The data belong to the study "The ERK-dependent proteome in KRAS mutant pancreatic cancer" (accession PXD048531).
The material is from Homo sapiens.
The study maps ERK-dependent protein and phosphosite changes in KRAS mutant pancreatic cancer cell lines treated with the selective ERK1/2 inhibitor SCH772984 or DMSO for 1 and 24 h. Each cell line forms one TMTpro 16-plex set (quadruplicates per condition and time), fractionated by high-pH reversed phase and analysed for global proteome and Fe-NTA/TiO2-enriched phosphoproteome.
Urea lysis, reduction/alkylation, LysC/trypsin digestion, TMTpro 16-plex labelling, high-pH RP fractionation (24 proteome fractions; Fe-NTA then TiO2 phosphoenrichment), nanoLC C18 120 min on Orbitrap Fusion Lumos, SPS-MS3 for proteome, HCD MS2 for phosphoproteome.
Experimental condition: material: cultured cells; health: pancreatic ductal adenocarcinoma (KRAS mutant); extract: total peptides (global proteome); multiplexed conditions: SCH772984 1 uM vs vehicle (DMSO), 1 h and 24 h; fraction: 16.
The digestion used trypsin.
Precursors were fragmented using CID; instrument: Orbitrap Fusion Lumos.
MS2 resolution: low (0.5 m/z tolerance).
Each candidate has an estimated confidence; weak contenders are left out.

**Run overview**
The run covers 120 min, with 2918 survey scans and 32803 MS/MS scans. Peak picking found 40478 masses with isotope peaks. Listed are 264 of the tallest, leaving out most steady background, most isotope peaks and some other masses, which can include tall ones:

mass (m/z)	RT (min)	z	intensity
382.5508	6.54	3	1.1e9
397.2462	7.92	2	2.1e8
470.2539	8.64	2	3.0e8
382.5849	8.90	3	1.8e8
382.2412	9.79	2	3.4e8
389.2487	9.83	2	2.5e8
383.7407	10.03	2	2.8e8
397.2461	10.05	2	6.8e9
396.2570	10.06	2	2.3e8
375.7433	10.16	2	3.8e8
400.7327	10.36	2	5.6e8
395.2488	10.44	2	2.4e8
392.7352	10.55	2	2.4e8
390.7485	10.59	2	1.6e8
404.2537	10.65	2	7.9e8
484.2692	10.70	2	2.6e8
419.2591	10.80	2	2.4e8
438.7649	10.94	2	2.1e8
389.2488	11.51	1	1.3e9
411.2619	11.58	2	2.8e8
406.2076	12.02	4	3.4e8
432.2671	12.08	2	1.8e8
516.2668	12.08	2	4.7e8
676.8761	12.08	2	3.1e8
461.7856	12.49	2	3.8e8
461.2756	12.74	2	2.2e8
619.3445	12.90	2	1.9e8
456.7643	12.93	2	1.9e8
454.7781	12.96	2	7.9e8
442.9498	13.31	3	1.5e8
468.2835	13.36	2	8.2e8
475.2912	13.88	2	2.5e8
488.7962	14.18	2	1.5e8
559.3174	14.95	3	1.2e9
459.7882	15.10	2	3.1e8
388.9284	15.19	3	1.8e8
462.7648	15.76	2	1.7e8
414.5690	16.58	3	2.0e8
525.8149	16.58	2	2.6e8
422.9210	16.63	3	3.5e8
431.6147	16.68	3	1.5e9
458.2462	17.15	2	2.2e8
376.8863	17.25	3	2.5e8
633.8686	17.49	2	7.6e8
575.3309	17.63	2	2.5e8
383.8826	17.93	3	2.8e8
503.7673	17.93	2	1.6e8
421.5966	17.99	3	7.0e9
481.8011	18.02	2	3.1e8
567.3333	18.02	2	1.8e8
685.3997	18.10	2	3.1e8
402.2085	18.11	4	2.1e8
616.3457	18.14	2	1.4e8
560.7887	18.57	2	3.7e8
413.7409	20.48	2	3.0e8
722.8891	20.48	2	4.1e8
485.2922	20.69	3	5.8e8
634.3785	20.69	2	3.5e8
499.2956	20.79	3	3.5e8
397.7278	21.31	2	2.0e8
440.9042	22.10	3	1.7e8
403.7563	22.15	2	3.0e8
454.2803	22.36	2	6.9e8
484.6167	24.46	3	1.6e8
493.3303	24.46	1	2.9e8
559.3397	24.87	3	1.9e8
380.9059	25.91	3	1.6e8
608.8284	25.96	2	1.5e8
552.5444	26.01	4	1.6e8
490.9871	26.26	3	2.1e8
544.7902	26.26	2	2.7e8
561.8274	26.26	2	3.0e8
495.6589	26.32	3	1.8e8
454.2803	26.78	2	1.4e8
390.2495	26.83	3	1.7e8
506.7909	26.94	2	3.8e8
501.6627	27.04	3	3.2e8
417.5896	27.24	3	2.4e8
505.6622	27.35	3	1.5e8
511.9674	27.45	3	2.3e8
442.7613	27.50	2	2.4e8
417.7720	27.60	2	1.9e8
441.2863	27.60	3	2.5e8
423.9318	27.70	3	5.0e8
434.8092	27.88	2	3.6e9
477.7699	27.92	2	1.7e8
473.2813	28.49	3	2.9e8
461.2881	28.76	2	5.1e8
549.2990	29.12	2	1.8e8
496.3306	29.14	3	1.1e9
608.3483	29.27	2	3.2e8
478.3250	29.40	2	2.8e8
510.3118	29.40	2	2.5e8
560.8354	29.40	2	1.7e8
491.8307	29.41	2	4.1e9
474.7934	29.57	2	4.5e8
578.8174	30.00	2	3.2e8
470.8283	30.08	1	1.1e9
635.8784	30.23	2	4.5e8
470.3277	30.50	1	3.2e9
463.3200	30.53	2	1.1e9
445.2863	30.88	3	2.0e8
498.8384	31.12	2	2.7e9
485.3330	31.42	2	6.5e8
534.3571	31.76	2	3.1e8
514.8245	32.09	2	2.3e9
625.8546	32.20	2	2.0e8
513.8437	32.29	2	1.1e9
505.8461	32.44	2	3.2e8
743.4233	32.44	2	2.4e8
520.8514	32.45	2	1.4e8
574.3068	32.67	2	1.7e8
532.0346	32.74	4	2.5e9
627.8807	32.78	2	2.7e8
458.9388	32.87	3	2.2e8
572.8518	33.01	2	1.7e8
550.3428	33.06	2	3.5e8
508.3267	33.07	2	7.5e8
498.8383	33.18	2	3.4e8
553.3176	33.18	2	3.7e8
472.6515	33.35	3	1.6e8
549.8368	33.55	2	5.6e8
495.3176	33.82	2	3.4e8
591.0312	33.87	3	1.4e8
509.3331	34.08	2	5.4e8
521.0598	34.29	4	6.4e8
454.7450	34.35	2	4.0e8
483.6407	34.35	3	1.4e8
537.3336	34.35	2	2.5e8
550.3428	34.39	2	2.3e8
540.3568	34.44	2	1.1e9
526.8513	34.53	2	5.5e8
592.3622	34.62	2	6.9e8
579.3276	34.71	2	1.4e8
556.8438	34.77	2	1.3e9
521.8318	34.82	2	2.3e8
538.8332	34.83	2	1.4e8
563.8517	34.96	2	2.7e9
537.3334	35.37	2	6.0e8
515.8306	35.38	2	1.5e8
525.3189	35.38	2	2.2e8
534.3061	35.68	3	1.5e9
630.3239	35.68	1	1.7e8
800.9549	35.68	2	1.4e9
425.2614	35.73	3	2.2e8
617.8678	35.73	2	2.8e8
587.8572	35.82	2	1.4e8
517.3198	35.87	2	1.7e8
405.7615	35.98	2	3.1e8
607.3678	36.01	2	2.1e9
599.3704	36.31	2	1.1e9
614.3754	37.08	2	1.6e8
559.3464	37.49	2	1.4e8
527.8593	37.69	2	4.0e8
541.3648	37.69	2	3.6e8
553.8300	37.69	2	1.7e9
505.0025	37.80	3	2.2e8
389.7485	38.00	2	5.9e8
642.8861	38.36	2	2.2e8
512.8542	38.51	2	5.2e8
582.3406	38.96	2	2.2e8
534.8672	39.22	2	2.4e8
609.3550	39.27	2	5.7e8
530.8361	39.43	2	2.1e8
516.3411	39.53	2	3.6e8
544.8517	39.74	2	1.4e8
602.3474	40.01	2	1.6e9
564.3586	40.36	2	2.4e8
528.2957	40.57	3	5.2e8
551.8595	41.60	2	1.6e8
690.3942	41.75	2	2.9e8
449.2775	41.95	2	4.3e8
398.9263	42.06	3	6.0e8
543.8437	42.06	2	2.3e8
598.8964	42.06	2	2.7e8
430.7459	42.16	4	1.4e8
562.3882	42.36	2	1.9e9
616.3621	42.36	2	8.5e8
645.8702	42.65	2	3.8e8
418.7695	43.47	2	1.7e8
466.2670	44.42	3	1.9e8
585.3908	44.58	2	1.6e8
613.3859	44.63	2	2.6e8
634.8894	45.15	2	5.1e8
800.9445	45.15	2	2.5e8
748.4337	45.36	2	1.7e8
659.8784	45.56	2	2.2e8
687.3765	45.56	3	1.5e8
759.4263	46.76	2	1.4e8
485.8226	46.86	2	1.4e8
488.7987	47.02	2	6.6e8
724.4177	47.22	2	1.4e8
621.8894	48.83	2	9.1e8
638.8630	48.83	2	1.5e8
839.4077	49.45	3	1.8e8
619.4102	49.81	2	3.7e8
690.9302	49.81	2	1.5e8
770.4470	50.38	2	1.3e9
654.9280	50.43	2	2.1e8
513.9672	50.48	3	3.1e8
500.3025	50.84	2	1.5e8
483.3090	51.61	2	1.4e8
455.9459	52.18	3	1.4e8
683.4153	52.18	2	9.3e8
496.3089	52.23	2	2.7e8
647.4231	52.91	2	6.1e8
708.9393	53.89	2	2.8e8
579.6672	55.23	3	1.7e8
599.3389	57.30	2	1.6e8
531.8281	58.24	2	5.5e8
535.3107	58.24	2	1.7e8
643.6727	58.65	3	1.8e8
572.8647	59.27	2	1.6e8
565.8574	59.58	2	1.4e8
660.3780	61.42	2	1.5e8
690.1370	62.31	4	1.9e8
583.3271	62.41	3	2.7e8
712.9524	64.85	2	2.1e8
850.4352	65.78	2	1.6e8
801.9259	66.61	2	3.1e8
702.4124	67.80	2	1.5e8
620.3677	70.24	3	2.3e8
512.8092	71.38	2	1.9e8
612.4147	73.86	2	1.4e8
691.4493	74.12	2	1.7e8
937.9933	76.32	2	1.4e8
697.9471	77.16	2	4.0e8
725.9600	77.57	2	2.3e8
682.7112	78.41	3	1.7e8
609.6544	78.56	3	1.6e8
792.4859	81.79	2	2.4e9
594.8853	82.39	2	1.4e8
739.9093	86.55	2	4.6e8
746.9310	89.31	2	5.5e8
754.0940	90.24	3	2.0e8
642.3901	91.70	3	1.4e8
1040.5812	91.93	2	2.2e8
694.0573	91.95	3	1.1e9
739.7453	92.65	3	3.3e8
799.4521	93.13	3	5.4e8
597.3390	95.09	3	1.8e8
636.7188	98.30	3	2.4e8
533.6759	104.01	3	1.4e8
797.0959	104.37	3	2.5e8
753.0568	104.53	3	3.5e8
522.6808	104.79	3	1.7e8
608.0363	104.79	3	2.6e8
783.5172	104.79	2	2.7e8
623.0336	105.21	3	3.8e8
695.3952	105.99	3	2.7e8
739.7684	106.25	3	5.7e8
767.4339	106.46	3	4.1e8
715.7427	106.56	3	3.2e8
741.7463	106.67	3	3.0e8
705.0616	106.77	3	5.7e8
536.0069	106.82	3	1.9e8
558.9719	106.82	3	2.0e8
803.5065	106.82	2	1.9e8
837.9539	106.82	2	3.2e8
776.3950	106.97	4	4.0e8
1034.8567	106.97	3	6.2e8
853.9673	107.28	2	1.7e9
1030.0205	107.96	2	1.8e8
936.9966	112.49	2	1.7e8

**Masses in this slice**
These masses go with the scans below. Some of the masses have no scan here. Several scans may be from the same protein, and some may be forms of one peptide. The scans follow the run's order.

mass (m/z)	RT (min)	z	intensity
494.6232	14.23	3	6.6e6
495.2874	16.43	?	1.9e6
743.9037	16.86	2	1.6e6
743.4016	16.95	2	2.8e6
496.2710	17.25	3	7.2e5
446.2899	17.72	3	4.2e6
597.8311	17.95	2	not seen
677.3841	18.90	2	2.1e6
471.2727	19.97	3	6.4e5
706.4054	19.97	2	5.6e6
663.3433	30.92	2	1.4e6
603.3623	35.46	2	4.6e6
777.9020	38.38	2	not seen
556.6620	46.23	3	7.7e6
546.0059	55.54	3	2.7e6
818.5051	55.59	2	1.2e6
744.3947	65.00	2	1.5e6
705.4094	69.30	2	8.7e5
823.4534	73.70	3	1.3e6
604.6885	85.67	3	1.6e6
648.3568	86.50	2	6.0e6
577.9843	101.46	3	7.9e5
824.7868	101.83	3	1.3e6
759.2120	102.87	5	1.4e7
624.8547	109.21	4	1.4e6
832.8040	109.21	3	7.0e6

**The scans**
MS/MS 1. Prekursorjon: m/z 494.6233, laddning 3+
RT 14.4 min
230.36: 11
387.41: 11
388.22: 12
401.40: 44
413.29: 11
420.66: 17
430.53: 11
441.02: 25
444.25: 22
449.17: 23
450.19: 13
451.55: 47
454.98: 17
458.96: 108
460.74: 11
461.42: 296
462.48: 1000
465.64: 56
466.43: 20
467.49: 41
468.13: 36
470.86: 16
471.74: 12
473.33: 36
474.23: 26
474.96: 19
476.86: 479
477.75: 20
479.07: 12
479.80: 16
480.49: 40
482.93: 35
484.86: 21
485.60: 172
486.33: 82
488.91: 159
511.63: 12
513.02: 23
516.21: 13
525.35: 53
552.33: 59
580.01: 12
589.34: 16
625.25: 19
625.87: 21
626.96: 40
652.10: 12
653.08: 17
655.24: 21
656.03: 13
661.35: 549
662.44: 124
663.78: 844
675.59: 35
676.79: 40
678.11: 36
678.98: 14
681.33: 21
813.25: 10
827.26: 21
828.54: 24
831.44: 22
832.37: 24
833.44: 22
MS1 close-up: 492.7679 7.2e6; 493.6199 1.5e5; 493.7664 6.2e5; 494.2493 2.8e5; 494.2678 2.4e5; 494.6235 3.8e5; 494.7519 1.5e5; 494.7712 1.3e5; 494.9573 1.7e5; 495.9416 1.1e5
Identified fragments:
451.55 → y1 +K[TMTpro]
552.33 → y2 +T
462.48 → y5++ +NEE
461.42 → b1 +[TMTpro]-R
401.40 → b4++ +PNE
488.91 → precursor-H2O+++
Likeliest peptide: [TMTpro]-RPNEETK[TMTpro]
P(correct): 0.90
Protein: E3 ubiquitin-protein ligase RBBP6 (RBBP6, Q7Z6E9)

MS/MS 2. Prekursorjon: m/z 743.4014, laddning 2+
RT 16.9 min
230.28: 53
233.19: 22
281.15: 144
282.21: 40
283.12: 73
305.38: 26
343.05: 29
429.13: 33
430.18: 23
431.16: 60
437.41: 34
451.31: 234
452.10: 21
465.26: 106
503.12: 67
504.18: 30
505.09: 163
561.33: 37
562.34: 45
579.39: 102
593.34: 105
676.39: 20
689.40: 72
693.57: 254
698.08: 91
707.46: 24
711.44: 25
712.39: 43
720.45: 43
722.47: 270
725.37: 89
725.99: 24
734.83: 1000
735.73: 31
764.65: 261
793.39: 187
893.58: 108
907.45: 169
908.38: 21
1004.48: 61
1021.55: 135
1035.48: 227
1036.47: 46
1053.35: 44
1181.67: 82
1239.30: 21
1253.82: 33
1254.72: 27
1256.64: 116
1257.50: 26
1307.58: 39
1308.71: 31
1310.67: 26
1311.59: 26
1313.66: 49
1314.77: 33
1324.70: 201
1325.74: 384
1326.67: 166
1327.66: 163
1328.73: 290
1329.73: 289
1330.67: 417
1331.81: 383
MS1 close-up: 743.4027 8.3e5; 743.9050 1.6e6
Identified fragments:
451.31 → y1 +K[TMTpro]
579.39 → y2 +Q
693.57 → y3 +N
764.65 → y4 +A
893.58 → y5 +E
1021.55 → y6 +Q
465.26 → b1 +[TMTpro]-C[Carbamidomethyl]
593.34 → b2 +Q
722.47 → b3 +E
793.39 → b4 +A
907.45 → b5 +N
1035.48 → b6 +Q
561.33 → y2-H2O
562.34 → y2-NH3
676.39 → y3-NH3
1004.48 → y6-NH3
437.41 → a1
734.83 → precursor-H2O++
908.38 → b5 M+1
1036.47 → b6 M+1
Likeliest peptide: [TMTpro]-C[Carbamidomethyl]QEANQK[TMTpro]
P(correct): 0.99
Protein: Mitotic spindle assembly checkpoint protein MAD1 (MAD1L1, Q9Y6D9)

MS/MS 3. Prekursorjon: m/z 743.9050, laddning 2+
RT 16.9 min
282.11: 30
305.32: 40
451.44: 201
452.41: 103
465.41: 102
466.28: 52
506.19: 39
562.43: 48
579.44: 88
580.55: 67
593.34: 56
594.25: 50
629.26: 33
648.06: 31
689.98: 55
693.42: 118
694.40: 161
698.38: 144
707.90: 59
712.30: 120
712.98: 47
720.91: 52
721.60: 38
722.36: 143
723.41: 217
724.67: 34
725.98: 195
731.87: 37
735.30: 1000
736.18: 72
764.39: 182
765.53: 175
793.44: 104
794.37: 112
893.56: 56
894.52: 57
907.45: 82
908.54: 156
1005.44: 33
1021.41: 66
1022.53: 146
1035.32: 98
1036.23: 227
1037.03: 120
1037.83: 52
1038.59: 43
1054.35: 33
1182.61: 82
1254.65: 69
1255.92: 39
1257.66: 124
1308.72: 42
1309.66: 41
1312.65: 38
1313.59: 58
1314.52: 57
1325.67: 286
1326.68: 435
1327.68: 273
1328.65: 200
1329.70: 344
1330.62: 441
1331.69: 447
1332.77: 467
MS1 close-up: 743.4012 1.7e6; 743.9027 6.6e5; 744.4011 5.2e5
Identified fragments:
451.44 → y1 +K[TMTpro]
579.44 → y2 +Q
693.42 → y3 +N
764.39 → y4 +A
893.56 → y5 +E
465.41 → b1 +[TMTpro]-C[Carbamidomethyl]
593.34 → b2 +Q
722.36 → b3 +E
793.44 → b4 +A
907.45 → b5 +N
1035.32 → b6 +Q
562.43 → y2-NH3
694.40 → a3
735.30 → precursor-NH3++
Likeliest peptide: [TMTpro]-C[Carbamidomethyl]QEANQK[TMTpro] via the M+1 peak
P(correct): 0.99
Protein: Mitotic spindle assembly checkpoint protein MAD1 (MAD1L1, Q9Y6D9)

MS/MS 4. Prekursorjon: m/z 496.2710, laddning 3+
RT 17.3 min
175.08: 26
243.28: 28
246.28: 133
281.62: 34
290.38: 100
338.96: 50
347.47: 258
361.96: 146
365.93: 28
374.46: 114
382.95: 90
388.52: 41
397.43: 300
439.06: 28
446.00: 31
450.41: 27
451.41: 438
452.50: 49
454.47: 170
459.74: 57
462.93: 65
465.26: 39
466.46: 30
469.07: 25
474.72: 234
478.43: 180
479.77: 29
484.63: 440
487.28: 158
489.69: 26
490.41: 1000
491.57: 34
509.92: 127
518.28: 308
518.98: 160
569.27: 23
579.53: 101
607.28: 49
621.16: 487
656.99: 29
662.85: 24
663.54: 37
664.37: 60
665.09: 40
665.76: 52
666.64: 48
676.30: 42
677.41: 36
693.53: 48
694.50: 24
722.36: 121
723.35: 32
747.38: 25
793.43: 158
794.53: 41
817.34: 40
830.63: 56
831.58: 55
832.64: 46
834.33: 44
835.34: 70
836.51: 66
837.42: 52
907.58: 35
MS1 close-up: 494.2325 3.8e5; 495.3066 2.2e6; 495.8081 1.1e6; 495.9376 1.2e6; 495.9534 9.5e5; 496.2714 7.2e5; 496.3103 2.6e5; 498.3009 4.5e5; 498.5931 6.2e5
Identified fragments:
451.41 → y1 +K[TMTpro]
579.53 → y2 +Q
290.38 → y2++
693.53 → y3 +N
347.47 → y3++
382.95 → y4++ +A
465.26 → b1 +[TMTpro]-C[Carbamidomethyl]
722.36 → b3 +QE
361.96 → b3++
793.43 → b4 +A
397.43 → b4++
907.58 → b5 +N
454.47 → b5++
518.28 → b6++ +Q
490.41 → precursor-H2O+++
452.50 → y1 M+1
723.35 → b3 M+1
794.53 → b4 M+1
Likeliest peptide: [TMTpro]-C[Carbamidomethyl]QEANQK[TMTpro] via the M+1 peak
P(correct): 0.95
Protein: Mitotic spindle assembly checkpoint protein MAD1 (MAD1L1, Q9Y6D9)

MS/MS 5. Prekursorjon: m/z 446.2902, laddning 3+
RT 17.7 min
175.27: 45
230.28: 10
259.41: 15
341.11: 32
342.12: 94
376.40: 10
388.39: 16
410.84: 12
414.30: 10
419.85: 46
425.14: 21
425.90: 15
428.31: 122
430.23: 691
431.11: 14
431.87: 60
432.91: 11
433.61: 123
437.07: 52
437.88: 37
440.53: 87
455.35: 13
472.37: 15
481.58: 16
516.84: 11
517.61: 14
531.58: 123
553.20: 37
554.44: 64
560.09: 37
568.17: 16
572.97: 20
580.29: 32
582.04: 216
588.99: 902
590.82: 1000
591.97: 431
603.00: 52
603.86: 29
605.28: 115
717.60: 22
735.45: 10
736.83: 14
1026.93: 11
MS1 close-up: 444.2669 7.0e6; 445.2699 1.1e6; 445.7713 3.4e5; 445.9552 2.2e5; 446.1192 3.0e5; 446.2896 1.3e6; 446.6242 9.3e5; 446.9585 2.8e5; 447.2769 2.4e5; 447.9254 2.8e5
Identified fragments:
175.27 → y1 +R
433.61 → b3++ +[TMTpro]-AGK[TMTpro]
531.58 → b5++ +PV
582.04 → b6++ +T
440.53 → precursor-H2O+++
Likeliest peptide: [TMTpro]-AGK[TMTpro]PVTR
P(correct): 0.90
Protein: E3 ubiquitin-protein ligase Hakai (CBLL1, Q75N03)

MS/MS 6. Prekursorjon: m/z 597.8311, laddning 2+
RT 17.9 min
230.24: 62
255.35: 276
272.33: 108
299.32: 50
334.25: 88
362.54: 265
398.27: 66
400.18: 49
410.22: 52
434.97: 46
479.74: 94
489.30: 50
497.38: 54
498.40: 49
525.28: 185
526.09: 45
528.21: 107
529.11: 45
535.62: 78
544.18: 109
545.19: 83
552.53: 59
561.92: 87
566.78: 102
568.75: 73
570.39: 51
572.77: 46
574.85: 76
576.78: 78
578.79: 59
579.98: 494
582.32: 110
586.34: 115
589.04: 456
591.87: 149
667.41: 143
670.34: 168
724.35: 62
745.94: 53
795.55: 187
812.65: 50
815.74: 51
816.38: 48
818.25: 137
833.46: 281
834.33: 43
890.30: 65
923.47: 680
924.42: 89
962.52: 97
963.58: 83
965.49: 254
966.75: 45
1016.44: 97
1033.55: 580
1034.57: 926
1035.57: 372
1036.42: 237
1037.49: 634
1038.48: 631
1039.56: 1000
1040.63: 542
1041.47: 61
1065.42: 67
Identified fragments:
272.33 → y2 +PR
400.18 → y3 +Q
528.21 → y5 +GA
670.34 → y7 +AA
833.46 → y8 +Y
525.28 → b2 +[TMTpro]-GY
667.41 → b4 +AA
724.35 → b5 +G
795.55 → b6 +A
923.47 → b7 +Q
582.32 → y6-NH3
816.38 → y8-NH3
334.25 → a1
497.38 → a2
589.04 → precursor-H2O++
526.09 → b2 M+1
529.11 → y5 M+1
834.33 → y8 M+1
924.42 → b7 M+1
Likeliest peptide: [TMTpro]-GYAAGAQPR
P(correct): 0.99
Protein: E3 ubiquitin-protein ligase RBBP6 (RBBP6, Q7Z6E9)

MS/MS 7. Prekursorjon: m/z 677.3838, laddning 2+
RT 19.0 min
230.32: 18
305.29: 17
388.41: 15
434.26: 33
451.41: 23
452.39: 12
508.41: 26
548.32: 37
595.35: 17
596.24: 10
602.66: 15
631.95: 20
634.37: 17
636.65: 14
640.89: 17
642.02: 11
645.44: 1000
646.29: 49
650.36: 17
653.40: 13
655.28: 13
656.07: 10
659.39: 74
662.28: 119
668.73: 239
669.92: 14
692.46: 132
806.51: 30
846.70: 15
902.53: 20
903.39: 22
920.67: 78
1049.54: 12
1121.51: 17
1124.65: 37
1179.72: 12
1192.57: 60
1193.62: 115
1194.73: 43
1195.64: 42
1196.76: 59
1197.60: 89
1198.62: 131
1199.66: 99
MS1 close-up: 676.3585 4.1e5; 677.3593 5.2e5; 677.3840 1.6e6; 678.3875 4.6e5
Identified fragments:
451.41 → y1 +K[TMTpro]
508.41 → y2 +G
692.46 → y4 +PS
806.51 → y5 +N
920.67 → y6 +N
434.26 → b1 +[TMTpro]-E
548.32 → b2 +N
662.28 → b3 +N
903.39 → b6 +PSG
902.53 → y6-H2O
645.44 → b3-NH3
668.73 → precursor-H2O++
646.29 → b3-NH3 M+1
Likeliest peptide: [TMTpro]-ENNPSGK[TMTpro]
P(correct): 0.99
Protein: Lysine-specific demethylase 2A (KDM2A, Q9Y2K7)

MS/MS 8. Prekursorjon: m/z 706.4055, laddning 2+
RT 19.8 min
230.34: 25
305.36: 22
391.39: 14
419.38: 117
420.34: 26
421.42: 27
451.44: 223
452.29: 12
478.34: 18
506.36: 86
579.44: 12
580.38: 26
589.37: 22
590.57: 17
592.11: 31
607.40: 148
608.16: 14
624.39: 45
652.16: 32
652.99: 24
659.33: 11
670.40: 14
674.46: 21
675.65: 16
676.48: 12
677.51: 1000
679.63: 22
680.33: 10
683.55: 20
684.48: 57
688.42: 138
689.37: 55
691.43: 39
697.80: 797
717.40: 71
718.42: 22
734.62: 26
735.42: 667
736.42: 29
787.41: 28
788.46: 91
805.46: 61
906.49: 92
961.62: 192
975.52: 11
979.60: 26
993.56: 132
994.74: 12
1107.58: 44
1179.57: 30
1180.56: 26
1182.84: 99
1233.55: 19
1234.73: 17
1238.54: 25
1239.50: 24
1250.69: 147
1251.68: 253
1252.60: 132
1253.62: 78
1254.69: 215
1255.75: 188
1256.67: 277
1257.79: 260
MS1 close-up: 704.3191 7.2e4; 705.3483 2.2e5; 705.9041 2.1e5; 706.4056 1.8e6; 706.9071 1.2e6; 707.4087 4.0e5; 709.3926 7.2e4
Identified fragments:
451.44 → y1 +K[TMTpro]
580.38 → y2 +E
677.51 → y3 +P
805.46 → y4 +Q
906.49 → y5 +T
993.56 → y6 +S
419.38 → b1 +[TMTpro]-N
506.36 → b2 +S
607.40 → b3 +T
735.42 → b4 +Q
961.62 → b6 +PE
787.41 → y4-H2O
788.46 → y4-NH3
589.37 → b3-H2O
717.40 → b4-H2O
697.80 → precursor-H2O++
420.34 → b1 M+1
452.29 → y1 M+1
736.42 → b4 M+1
994.74 → y6 M+1
Likeliest peptide: [TMTpro]-NSTQPEK[TMTpro]
P(correct): 0.99
Protein: E3 ubiquitin-protein ligase RBBP6 (RBBP6, Q7Z6E9)

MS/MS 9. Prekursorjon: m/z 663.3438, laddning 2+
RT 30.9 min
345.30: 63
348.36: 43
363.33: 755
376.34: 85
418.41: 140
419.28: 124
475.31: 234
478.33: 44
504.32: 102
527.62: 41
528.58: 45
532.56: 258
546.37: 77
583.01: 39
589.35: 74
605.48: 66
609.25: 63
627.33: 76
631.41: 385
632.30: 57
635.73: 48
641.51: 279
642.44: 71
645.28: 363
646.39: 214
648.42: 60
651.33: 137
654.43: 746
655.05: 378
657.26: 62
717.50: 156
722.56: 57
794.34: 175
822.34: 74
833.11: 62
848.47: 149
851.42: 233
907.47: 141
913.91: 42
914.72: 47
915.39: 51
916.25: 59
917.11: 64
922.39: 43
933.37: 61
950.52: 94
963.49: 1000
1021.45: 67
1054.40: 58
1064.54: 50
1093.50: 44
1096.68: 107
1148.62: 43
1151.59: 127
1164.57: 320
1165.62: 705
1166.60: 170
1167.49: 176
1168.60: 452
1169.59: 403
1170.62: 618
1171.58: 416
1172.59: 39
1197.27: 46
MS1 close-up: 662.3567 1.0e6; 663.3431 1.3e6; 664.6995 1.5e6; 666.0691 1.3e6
Identified fragments:
363.33 → y3 +TSR
478.33 → y4 +D
609.25 → y5 +M
794.34 → y7 +GQ
907.47 → y8 +L
419.28 → b1 +[TMTpro]-N
532.56 → b2 +L
589.35 → b3 +G
717.50 → b4 +Q
848.47 → b5 +M
963.49 → b6 +D
1064.54 → b7 +T
1151.59 → b8 +S
345.30 → y3-H2O
504.32 → a2
654.43 → precursor-H2O++
Likeliest peptide: [TMTpro]-NLGQMDTSR
P(correct): 0.99
Protein: Transcriptional-regulating factor 1 (TRERF1, Q96PN7)

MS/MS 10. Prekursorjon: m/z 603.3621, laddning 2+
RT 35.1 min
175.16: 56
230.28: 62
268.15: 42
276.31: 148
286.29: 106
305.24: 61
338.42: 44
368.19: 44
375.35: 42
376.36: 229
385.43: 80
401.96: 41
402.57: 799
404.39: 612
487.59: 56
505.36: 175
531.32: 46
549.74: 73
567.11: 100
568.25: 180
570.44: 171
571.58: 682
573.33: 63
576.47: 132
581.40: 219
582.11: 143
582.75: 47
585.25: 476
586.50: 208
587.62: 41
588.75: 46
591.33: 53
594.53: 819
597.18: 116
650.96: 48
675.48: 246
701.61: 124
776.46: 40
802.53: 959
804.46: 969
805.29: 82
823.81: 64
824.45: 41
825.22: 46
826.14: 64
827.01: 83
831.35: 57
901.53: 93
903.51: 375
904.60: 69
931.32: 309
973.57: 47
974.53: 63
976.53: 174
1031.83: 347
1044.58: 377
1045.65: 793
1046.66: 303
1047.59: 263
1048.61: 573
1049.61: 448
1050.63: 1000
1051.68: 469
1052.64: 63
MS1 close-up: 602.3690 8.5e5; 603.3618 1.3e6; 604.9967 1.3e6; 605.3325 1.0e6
Identified fragments:
175.16 → y1 +R
531.32 → y4 +EVQ
701.61 → y6 +VA
802.53 → y7 +T
401.96 → y7++
404.39 → b1 +[TMTpro]-V
505.36 → b2 +T
675.48 → b4 +VA
804.46 → b5 +E
903.51 → b6 +V
1031.83 → b7 +Q
286.29 → y2-NH3
385.43 → y3-NH3
376.36 → a1
576.47 → a3
776.46 → a5
594.53 → precursor-H2O++
805.29 → b5 M+1
904.60 → b6 M+1
Likeliest peptide: [TMTpro]-VTVAEVQR
P(correct): 0.95
Protein: Transcription factor AP-2-alpha (TFAP2A, P05549) (or a close relative)

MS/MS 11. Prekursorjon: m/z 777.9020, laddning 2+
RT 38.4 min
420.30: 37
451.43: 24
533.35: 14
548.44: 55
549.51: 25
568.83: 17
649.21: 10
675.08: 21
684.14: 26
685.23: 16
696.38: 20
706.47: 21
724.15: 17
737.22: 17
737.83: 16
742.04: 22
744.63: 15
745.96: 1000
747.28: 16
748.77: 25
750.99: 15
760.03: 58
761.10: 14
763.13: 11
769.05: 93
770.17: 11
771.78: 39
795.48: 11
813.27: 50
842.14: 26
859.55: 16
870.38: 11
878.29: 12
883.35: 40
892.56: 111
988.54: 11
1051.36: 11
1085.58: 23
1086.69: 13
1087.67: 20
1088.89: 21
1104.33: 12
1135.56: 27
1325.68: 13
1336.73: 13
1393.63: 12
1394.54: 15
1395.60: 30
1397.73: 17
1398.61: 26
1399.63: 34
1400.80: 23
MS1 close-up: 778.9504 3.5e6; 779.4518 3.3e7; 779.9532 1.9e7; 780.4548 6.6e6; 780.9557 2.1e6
Identified fragments:
451.43 → y1 +K[TMTpro]
1135.56 → y7
420.30 → b1 +[TMTpro]-D
696.38 → b3 +FE
769.05 → precursor-H2O++
Likeliest peptide: [TMTpro]-DFESSSM[Oxidation]K[TMTpro]
P(correct): 0.90
Protein: E3 ubiquitin-protein ligase RBBP6 (RBBP6, Q7Z6E9)

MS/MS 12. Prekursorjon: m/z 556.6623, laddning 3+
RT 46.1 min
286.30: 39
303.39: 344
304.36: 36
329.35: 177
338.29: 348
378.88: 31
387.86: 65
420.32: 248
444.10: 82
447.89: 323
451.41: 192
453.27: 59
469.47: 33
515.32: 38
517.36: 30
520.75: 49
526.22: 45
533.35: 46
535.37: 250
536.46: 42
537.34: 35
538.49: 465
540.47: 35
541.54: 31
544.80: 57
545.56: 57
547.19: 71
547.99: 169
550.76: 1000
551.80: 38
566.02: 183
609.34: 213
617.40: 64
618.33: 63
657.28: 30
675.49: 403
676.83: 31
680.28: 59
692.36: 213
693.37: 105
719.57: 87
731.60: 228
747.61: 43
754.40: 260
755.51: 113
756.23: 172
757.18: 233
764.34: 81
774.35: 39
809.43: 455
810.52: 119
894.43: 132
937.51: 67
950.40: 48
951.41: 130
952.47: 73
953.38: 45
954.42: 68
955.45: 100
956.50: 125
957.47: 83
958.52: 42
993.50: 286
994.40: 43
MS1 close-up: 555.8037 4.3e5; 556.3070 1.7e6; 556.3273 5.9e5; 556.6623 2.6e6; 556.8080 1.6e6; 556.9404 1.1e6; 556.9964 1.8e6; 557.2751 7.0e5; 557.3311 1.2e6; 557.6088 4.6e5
Identified fragments:
451.41 → y1 +K[TMTpro]
538.49 → y2 +S
675.49 → y3 +H
338.29 → y3++
387.86 → y4++ +V
937.51 → y5 +Y
469.47 → y5++
617.40 → b3 +[TMTpro]-QLA
731.60 → b4 +N
894.43 → b5 +Y
447.89 → b5++
993.50 → b6 +V
566.02 → b7++ +H
609.34 → b8++ or y8-H2O++
550.76 → precursor-H2O+++
994.40 → b6 M+1
Likeliest peptide: [TMTpro]-QLANYVHSK[TMTpro]
P(correct): 0.99
Protein: Alpha-galactosidase A (GLA, P06280)

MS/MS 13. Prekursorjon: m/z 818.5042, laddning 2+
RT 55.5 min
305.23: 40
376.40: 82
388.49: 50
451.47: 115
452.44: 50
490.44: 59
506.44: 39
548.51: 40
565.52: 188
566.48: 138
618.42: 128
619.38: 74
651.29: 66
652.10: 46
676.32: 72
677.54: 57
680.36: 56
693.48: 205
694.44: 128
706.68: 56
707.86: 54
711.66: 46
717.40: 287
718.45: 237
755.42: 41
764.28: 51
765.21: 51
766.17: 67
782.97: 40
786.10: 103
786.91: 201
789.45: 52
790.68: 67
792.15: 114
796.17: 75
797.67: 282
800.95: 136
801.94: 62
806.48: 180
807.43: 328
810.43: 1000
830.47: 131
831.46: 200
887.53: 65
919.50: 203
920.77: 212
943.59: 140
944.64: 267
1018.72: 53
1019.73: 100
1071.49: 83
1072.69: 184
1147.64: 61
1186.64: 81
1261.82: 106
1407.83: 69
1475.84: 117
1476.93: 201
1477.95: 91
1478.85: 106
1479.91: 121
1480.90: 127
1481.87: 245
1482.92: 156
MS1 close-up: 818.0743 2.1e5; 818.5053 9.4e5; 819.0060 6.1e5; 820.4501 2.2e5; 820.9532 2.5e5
Identified fragments:
693.48 → y3 +QNK[TMTpro]
806.48 → y4 +L
919.50 → y5 +L
1018.72 → y6 +V
376.40 → b1 +[TMTpro]-A
490.44 → b2 +N
618.42 → b3 +Q
717.40 → b4 +V
830.47 → b5 +L
943.59 → b6 +L
1071.49 → b7 +Q
676.32 → y3-NH3
789.45 → y4-NH3
810.43 → precursor-NH3++
Likeliest peptide: [TMTpro]-ANQVLLQNK[TMTpro]
P(correct): 0.99
Protein: BRCA1-associated protein (BRAP, Q7Z569)

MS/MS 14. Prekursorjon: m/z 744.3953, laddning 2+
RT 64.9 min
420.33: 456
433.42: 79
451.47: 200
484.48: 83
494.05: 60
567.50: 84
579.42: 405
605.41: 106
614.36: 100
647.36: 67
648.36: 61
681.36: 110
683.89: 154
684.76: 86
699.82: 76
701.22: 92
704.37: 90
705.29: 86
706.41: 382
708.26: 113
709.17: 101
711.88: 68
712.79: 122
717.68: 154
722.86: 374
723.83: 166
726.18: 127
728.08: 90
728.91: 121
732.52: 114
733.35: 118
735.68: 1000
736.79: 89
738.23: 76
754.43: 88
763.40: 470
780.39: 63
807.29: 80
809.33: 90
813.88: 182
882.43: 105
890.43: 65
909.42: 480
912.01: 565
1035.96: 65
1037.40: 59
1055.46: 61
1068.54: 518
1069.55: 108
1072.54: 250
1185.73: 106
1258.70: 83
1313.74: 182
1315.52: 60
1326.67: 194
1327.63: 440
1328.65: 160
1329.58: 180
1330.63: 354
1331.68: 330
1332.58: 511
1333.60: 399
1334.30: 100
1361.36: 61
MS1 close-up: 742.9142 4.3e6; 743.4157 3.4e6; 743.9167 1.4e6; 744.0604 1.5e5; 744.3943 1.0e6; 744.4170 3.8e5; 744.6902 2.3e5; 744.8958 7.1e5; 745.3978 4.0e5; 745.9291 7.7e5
Identified fragments:
579.42 → y4
708.26 → y5 +E
1068.54 → y8 +FNV
420.33 → b1 +[TMTpro]-D
681.36 → b3 +FN
780.39 → b4 +V
909.42 → b5 +E
1072.54 → b6 +Y
1185.73 → b7 +I
1313.74 → b8 +Q
763.40 → b4-NH3
1055.46 → b6-NH3
735.68 → precursor-H2O++
1069.55 → y8 M+1
Likeliest peptide: [TMTpro]-DFNVEYIQR
P(correct): 0.99
Protein: Lysine-specific demethylase 2A (KDM2A, Q9Y2K7)

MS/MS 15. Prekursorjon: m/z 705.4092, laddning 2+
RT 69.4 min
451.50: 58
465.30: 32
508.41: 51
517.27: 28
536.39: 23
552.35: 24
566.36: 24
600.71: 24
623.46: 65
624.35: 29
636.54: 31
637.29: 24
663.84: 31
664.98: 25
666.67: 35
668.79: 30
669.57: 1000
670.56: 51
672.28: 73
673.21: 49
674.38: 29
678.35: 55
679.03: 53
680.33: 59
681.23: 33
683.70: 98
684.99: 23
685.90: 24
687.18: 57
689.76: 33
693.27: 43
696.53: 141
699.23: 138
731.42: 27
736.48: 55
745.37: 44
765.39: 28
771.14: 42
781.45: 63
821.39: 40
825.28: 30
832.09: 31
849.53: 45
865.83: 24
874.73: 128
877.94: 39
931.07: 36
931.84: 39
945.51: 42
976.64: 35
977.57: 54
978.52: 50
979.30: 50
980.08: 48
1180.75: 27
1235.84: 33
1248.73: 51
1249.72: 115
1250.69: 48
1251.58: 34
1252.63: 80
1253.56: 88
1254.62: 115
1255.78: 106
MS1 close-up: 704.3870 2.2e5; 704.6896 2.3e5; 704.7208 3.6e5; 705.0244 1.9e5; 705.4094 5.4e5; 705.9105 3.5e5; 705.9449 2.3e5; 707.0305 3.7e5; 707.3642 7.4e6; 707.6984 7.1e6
Identified fragments:
874.73 → y8
465.30 → b1 +[TMTpro]-C[Carbamidomethyl]
536.39 → b2 +A
623.46 → b3 +S
736.48 → b4 +L
849.53 → b5 +I
1235.84 → b9
508.41 → a2
696.53 → precursor-H2O++
624.35 → b3 M+1
Likeliest peptide: [TMTpro]-C[Carbamidomethyl]ASLITTLAR
P(correct): 0.70
Other candidates: other [0.30]
Protein: 5'-AMP-activated protein kinase catalytic subunit alpha-2 (PRKAA2, P54646), if the peptide is right

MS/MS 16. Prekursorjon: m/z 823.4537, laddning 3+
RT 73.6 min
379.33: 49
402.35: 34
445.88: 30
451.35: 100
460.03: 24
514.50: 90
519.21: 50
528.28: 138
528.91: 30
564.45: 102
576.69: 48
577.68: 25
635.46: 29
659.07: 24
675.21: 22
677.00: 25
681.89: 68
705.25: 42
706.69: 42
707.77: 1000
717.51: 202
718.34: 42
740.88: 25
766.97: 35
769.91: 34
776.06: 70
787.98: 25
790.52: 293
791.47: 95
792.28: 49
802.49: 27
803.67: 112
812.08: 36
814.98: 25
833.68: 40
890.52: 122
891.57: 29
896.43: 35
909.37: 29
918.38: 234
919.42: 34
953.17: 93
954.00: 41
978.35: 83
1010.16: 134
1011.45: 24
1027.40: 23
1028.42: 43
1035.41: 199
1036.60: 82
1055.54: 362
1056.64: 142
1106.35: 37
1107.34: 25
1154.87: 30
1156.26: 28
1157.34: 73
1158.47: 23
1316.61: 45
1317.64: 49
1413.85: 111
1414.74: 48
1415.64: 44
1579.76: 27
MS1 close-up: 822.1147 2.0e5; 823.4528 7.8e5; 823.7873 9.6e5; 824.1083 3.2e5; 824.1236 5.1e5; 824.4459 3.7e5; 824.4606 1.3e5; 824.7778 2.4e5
Identified fragments:
514.50 → y4
1035.41 → y9
1316.61 → y12 +PIA
659.07 → y12++
1413.85 → y13 +P
707.77 → y13++
776.06 → y14++ +H
705.25 → b4
918.38 → b6 +NV
1055.54 → b7 +H
528.28 → b7++
681.89 → b10++ +PPI
717.51 → b11++ +A
978.35 → b16++
890.52 → a6
919.42 → b6 M+1
1036.60 → y9 M+1
1056.64 → b7 M+1
1414.74 → y13 M+1
Likeliest peptide: [TMTpro]-ASLENVHPPIAPPPTEIPER
P(correct): 0.90
Protein: E3 ubiquitin-protein ligase Hakai (CBLL1, Q75N03)

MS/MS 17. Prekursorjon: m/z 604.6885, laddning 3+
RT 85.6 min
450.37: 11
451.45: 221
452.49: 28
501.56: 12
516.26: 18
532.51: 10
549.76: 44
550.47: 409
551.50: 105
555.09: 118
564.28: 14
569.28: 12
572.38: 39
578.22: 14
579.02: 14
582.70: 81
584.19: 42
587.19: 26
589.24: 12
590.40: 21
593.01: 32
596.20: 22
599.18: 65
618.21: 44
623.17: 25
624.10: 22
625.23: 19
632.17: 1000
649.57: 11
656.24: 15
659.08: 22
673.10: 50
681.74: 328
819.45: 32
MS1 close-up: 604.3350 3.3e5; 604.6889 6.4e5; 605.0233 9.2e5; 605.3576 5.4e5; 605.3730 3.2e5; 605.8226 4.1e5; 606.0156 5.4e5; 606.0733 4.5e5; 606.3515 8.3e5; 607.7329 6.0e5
Identified fragments:
451.45 → y1 +K[TMTpro]
550.47 → y2 +V
819.45 → b4
582.70 → b7++ +TEN
632.17 → b8++ +V
681.74 → b9++ +V
452.49 → y1 M+1
551.50 → y2 M+1
Likeliest peptide: [TMTpro]-WQSITENVVK[TMTpro]
P(correct): 0.90
Protein: Serine/threonine-protein kinase SMG1 (SMG1, Q96Q15)

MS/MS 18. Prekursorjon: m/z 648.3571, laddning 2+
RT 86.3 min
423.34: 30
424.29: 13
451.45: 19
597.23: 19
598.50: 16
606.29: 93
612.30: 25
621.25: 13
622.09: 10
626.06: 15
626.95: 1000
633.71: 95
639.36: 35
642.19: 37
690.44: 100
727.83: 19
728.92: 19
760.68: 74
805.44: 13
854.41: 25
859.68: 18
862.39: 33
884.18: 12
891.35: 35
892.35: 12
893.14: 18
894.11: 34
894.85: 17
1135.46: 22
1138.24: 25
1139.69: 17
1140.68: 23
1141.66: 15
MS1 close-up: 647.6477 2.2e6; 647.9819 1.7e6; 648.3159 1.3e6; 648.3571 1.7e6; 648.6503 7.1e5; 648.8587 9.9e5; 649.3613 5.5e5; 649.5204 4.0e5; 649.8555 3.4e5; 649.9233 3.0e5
Identified fragments:
690.44 → y6
606.29 → b2 +[TMTpro]-WD
854.41 → b4 +TF
639.36 → precursor-H2O++
Likeliest peptide: [TMTpro]-WDTFPLGR
P(correct): 0.90
Protein: Ribosomal biogenesis protein LAS1L (LAS1L, Q9Y4W2)

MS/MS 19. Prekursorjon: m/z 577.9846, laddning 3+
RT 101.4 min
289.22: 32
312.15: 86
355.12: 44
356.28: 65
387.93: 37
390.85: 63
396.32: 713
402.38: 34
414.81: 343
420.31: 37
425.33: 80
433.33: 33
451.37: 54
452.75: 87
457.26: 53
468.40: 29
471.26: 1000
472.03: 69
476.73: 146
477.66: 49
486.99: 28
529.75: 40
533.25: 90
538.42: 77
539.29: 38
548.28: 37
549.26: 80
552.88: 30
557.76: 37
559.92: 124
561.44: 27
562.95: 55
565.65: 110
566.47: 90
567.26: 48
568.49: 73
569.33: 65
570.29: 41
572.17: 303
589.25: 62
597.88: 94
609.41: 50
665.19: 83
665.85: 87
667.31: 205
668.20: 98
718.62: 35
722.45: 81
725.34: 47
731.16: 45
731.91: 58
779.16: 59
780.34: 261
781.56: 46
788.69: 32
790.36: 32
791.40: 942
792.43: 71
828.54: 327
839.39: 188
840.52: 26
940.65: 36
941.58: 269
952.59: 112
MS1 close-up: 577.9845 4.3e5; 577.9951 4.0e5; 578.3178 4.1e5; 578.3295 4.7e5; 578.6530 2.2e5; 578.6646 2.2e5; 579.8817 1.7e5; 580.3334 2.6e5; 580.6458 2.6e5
Identified fragments:
289.22 → y2 +NR
402.38 → y3 +L
791.40 → y6 +PEY
396.32 → y6++
452.75 → y7++ +I
828.54 → b5
414.81 → b5++
941.58 → b6 +I
471.26 → b6++
665.85 → b9++ +PEY
722.45 → b10++ +L
572.17 → precursor-H2O+++
792.43 → y6 M+1
Likeliest peptide: [TMTpro]-GGVFYIPEYLNR
P(correct): 0.99
Protein: 5'-AMP-activated protein kinase catalytic subunit alpha-2 (PRKAA2, P54646)

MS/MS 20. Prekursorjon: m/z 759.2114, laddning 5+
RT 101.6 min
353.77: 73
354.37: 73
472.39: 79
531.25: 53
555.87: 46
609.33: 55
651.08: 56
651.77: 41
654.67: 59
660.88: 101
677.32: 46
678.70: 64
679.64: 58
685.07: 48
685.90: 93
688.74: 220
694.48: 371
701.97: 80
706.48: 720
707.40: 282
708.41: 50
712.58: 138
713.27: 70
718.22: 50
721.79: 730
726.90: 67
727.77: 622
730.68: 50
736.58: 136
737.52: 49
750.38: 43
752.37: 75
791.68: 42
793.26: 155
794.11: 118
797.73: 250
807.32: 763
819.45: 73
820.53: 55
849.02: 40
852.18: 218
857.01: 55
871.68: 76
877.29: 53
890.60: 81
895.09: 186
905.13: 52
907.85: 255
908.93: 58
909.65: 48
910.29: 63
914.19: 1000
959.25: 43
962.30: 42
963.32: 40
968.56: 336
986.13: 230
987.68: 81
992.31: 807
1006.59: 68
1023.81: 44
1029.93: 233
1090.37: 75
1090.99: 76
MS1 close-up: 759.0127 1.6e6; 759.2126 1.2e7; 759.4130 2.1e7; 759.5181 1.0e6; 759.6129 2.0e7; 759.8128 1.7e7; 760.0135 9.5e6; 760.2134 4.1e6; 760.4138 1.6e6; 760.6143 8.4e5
Identified fragments: none
Likeliest peptide: unidentified

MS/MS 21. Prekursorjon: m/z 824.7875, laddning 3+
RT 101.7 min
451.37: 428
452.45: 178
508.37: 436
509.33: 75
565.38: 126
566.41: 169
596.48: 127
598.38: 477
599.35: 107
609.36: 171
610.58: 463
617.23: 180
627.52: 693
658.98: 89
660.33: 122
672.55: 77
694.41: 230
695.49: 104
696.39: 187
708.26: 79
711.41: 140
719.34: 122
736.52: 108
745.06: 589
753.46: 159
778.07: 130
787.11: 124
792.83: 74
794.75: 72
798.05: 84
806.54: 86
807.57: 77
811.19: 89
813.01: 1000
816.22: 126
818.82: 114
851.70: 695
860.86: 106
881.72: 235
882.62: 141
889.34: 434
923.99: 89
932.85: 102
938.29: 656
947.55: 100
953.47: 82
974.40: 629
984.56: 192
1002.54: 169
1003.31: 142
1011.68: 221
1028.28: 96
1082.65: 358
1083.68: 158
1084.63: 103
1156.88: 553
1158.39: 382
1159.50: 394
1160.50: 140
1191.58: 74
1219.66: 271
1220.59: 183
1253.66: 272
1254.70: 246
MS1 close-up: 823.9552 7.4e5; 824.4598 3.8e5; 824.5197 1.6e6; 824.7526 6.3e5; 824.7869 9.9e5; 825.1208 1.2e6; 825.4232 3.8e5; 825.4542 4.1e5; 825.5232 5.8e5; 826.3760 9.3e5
Identified fragments:
451.37 → y1 +K[TMTpro]
598.38 → y2 +F
711.41 → y3 +I
984.56 → y5 +C[Carbamidomethyl]L
1253.66 → y8 +PGD
627.52 → y8++
1028.28 → y15++
953.47 → b6
1082.65 → b7 +E
1219.66 → b8 +H
610.58 → b8++
658.98 → b9++ +P
745.06 → b11++ +GD
881.72 → b13++ +C[Carbamidomethyl]L
938.29 → b14++ +I
1011.68 → b15++ +F
694.41 → y3-NH3
806.54 → y4-H2O
1002.54 → b15-H2O++
818.82 → precursor-H2O+++
452.45 → y1 M+1
599.35 → y2 M+1
695.49 → y3-NH3 M+1
1083.68 → b7 M+1
1220.59 → b8 M+1
1254.70 → y8 M+1
Likeliest peptide: [TMTpro]-LTSLYAEHPGDC[Carbamidomethyl]LIFK[TMTpro]
P(correct): 0.99
Protein: Mitotic spindle assembly checkpoint protein MAD1 (MAD1L1, Q9Y6D9)

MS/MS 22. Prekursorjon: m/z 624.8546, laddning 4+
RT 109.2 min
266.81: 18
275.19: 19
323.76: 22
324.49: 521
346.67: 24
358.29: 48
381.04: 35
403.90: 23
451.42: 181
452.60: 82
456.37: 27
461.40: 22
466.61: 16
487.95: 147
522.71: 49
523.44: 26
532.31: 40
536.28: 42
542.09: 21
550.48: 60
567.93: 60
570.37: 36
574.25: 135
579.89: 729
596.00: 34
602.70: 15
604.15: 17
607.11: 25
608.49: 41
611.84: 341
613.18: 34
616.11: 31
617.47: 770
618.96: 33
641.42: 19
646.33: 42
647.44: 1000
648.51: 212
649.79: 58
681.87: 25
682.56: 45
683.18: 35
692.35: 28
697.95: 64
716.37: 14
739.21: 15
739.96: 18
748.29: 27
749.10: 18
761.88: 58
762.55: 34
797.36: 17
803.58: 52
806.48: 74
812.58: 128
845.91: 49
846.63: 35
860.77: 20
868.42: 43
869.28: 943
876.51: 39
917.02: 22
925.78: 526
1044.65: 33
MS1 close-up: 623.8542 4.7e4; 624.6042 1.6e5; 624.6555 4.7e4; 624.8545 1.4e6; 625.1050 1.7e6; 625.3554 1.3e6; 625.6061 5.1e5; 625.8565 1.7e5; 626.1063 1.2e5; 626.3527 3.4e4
Identified fragments:
451.42 → y1 +K[TMTpro]
550.48 → y2 +V
647.44 → y3 +P
324.49 → y3++
608.49 → y8++
461.40 → b2 +[TMTpro]-GV
532.31 → b3 +A
692.35 → b4 +C[Carbamidomethyl]
806.48 → b5 +N
487.95 → b7++ +PA
567.93 → b8++ +C[Carbamidomethyl]
697.95 → b10++ +FI
812.58 → b12++ +TQ
869.28 → b13++ +L
925.78 → b14++ +L
648.51 → y3 M+1
Likeliest peptide: [TMTpro]-GVAC[Carbamidomethyl]NPAC[Carbamidomethyl]FITQLLPVK[TMTpro]
P(correct): 0.99
Protein: Alpha-galactosidase A (GLA, P06280)

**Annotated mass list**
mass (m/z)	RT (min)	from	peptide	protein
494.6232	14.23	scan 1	[TMTpro]-RPNEETK[TMTpro]	RBBP6
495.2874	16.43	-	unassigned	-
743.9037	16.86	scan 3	[TMTpro]-C[Carbamidomethyl]QEANQK[TMTpro] via the M+1 peak	MAD1L1
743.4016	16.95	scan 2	[TMTpro]-C[Carbamidomethyl]QEANQK[TMTpro]	MAD1L1
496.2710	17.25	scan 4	[TMTpro]-C[Carbamidomethyl]QEANQK[TMTpro] via the M+1 peak	MAD1L1
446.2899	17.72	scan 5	[TMTpro]-AGK[TMTpro]PVTR	CBLL1
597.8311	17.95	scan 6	[TMTpro]-GYAAGAQPR	RBBP6
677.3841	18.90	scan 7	[TMTpro]-ENNPSGK[TMTpro]	KDM2A
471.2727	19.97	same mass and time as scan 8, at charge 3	[TMTpro]-NSTQPEK[TMTpro]	RBBP6
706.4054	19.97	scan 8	[TMTpro]-NSTQPEK[TMTpro]	RBBP6
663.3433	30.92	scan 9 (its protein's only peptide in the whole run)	[TMTpro]-NLGQMDTSR	TRERF1 (rests on one peptide)
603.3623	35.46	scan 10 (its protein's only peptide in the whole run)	[TMTpro]-VTVAEVQR	TFAP2A (or a close relative) (rests on one peptide)
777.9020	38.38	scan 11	[TMTpro]-DFESSSM[Oxidation]K[TMTpro]	RBBP6
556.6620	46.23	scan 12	[TMTpro]-QLANYVHSK[TMTpro]	GLA
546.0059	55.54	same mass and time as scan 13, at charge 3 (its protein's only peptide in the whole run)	[TMTpro]-ANQVLLQNK[TMTpro]	BRAP (rests on one peptide)
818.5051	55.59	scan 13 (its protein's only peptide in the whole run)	[TMTpro]-ANQVLLQNK[TMTpro]	BRAP (rests on one peptide)
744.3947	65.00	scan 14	[TMTpro]-DFNVEYIQR	KDM2A
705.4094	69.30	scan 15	[TMTpro]-C[Carbamidomethyl]ASLITTLAR (uncertain)	PRKAA2, if the peptide is right
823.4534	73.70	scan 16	[TMTpro]-ASLENVHPPIAPPPTEIPER	CBLL1
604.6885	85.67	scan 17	[TMTpro]-WQSITENVVK[TMTpro]	SMG1
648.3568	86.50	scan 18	[TMTpro]-WDTFPLGR	LAS1L
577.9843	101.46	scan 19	[TMTpro]-GGVFYIPEYLNR	PRKAA2
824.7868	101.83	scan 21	[TMTpro]-LTSLYAEHPGDC[Carbamidomethyl]LIFK[TMTpro]	MAD1L1
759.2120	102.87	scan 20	unassigned	-
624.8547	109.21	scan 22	[TMTpro]-GVAC[Carbamidomethyl]NPAC[Carbamidomethyl]FITQLLPVK[TMTpro]	GLA
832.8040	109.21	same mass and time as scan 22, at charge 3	[TMTpro]-GVAC[Carbamidomethyl]NPAC[Carbamidomethyl]FITQLLPVK[TMTpro]	GLA

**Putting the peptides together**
- Scans 1, 6, 8 and 11: 4 peptides of E3 ubiquitin-protein ligase RBBP6 (RBBP6, Q7Z6E9). These scans cover residues 844-852, 1159-1166, 1421-1427 and 1553-1559 of its 1792 residues.
- Scans 2, 3, 4 and 21: 2 peptides of Mitotic spindle assembly checkpoint protein MAD1 (MAD1L1, Q9Y6D9). These scans cover residues 201-207 and 651-666 of its 718 residues.
- Scans 5 and 16: 2 peptides of E3 ubiquitin-protein ligase Hakai (CBLL1, Q75N03). These scans cover residues 193-219 of its 491 residues.
- Scans 7 and 14: 2 peptides of Lysine-specific demethylase 2A (KDM2A, Q9Y2K7). These scans cover residues 61-69 and 777-783 of its 1162 residues.
- Scans 12 and 22: 2 peptides of Alpha-galactosidase A (GLA, P06280). These scans cover residues 119-127 and 375-391 of its 429 residues.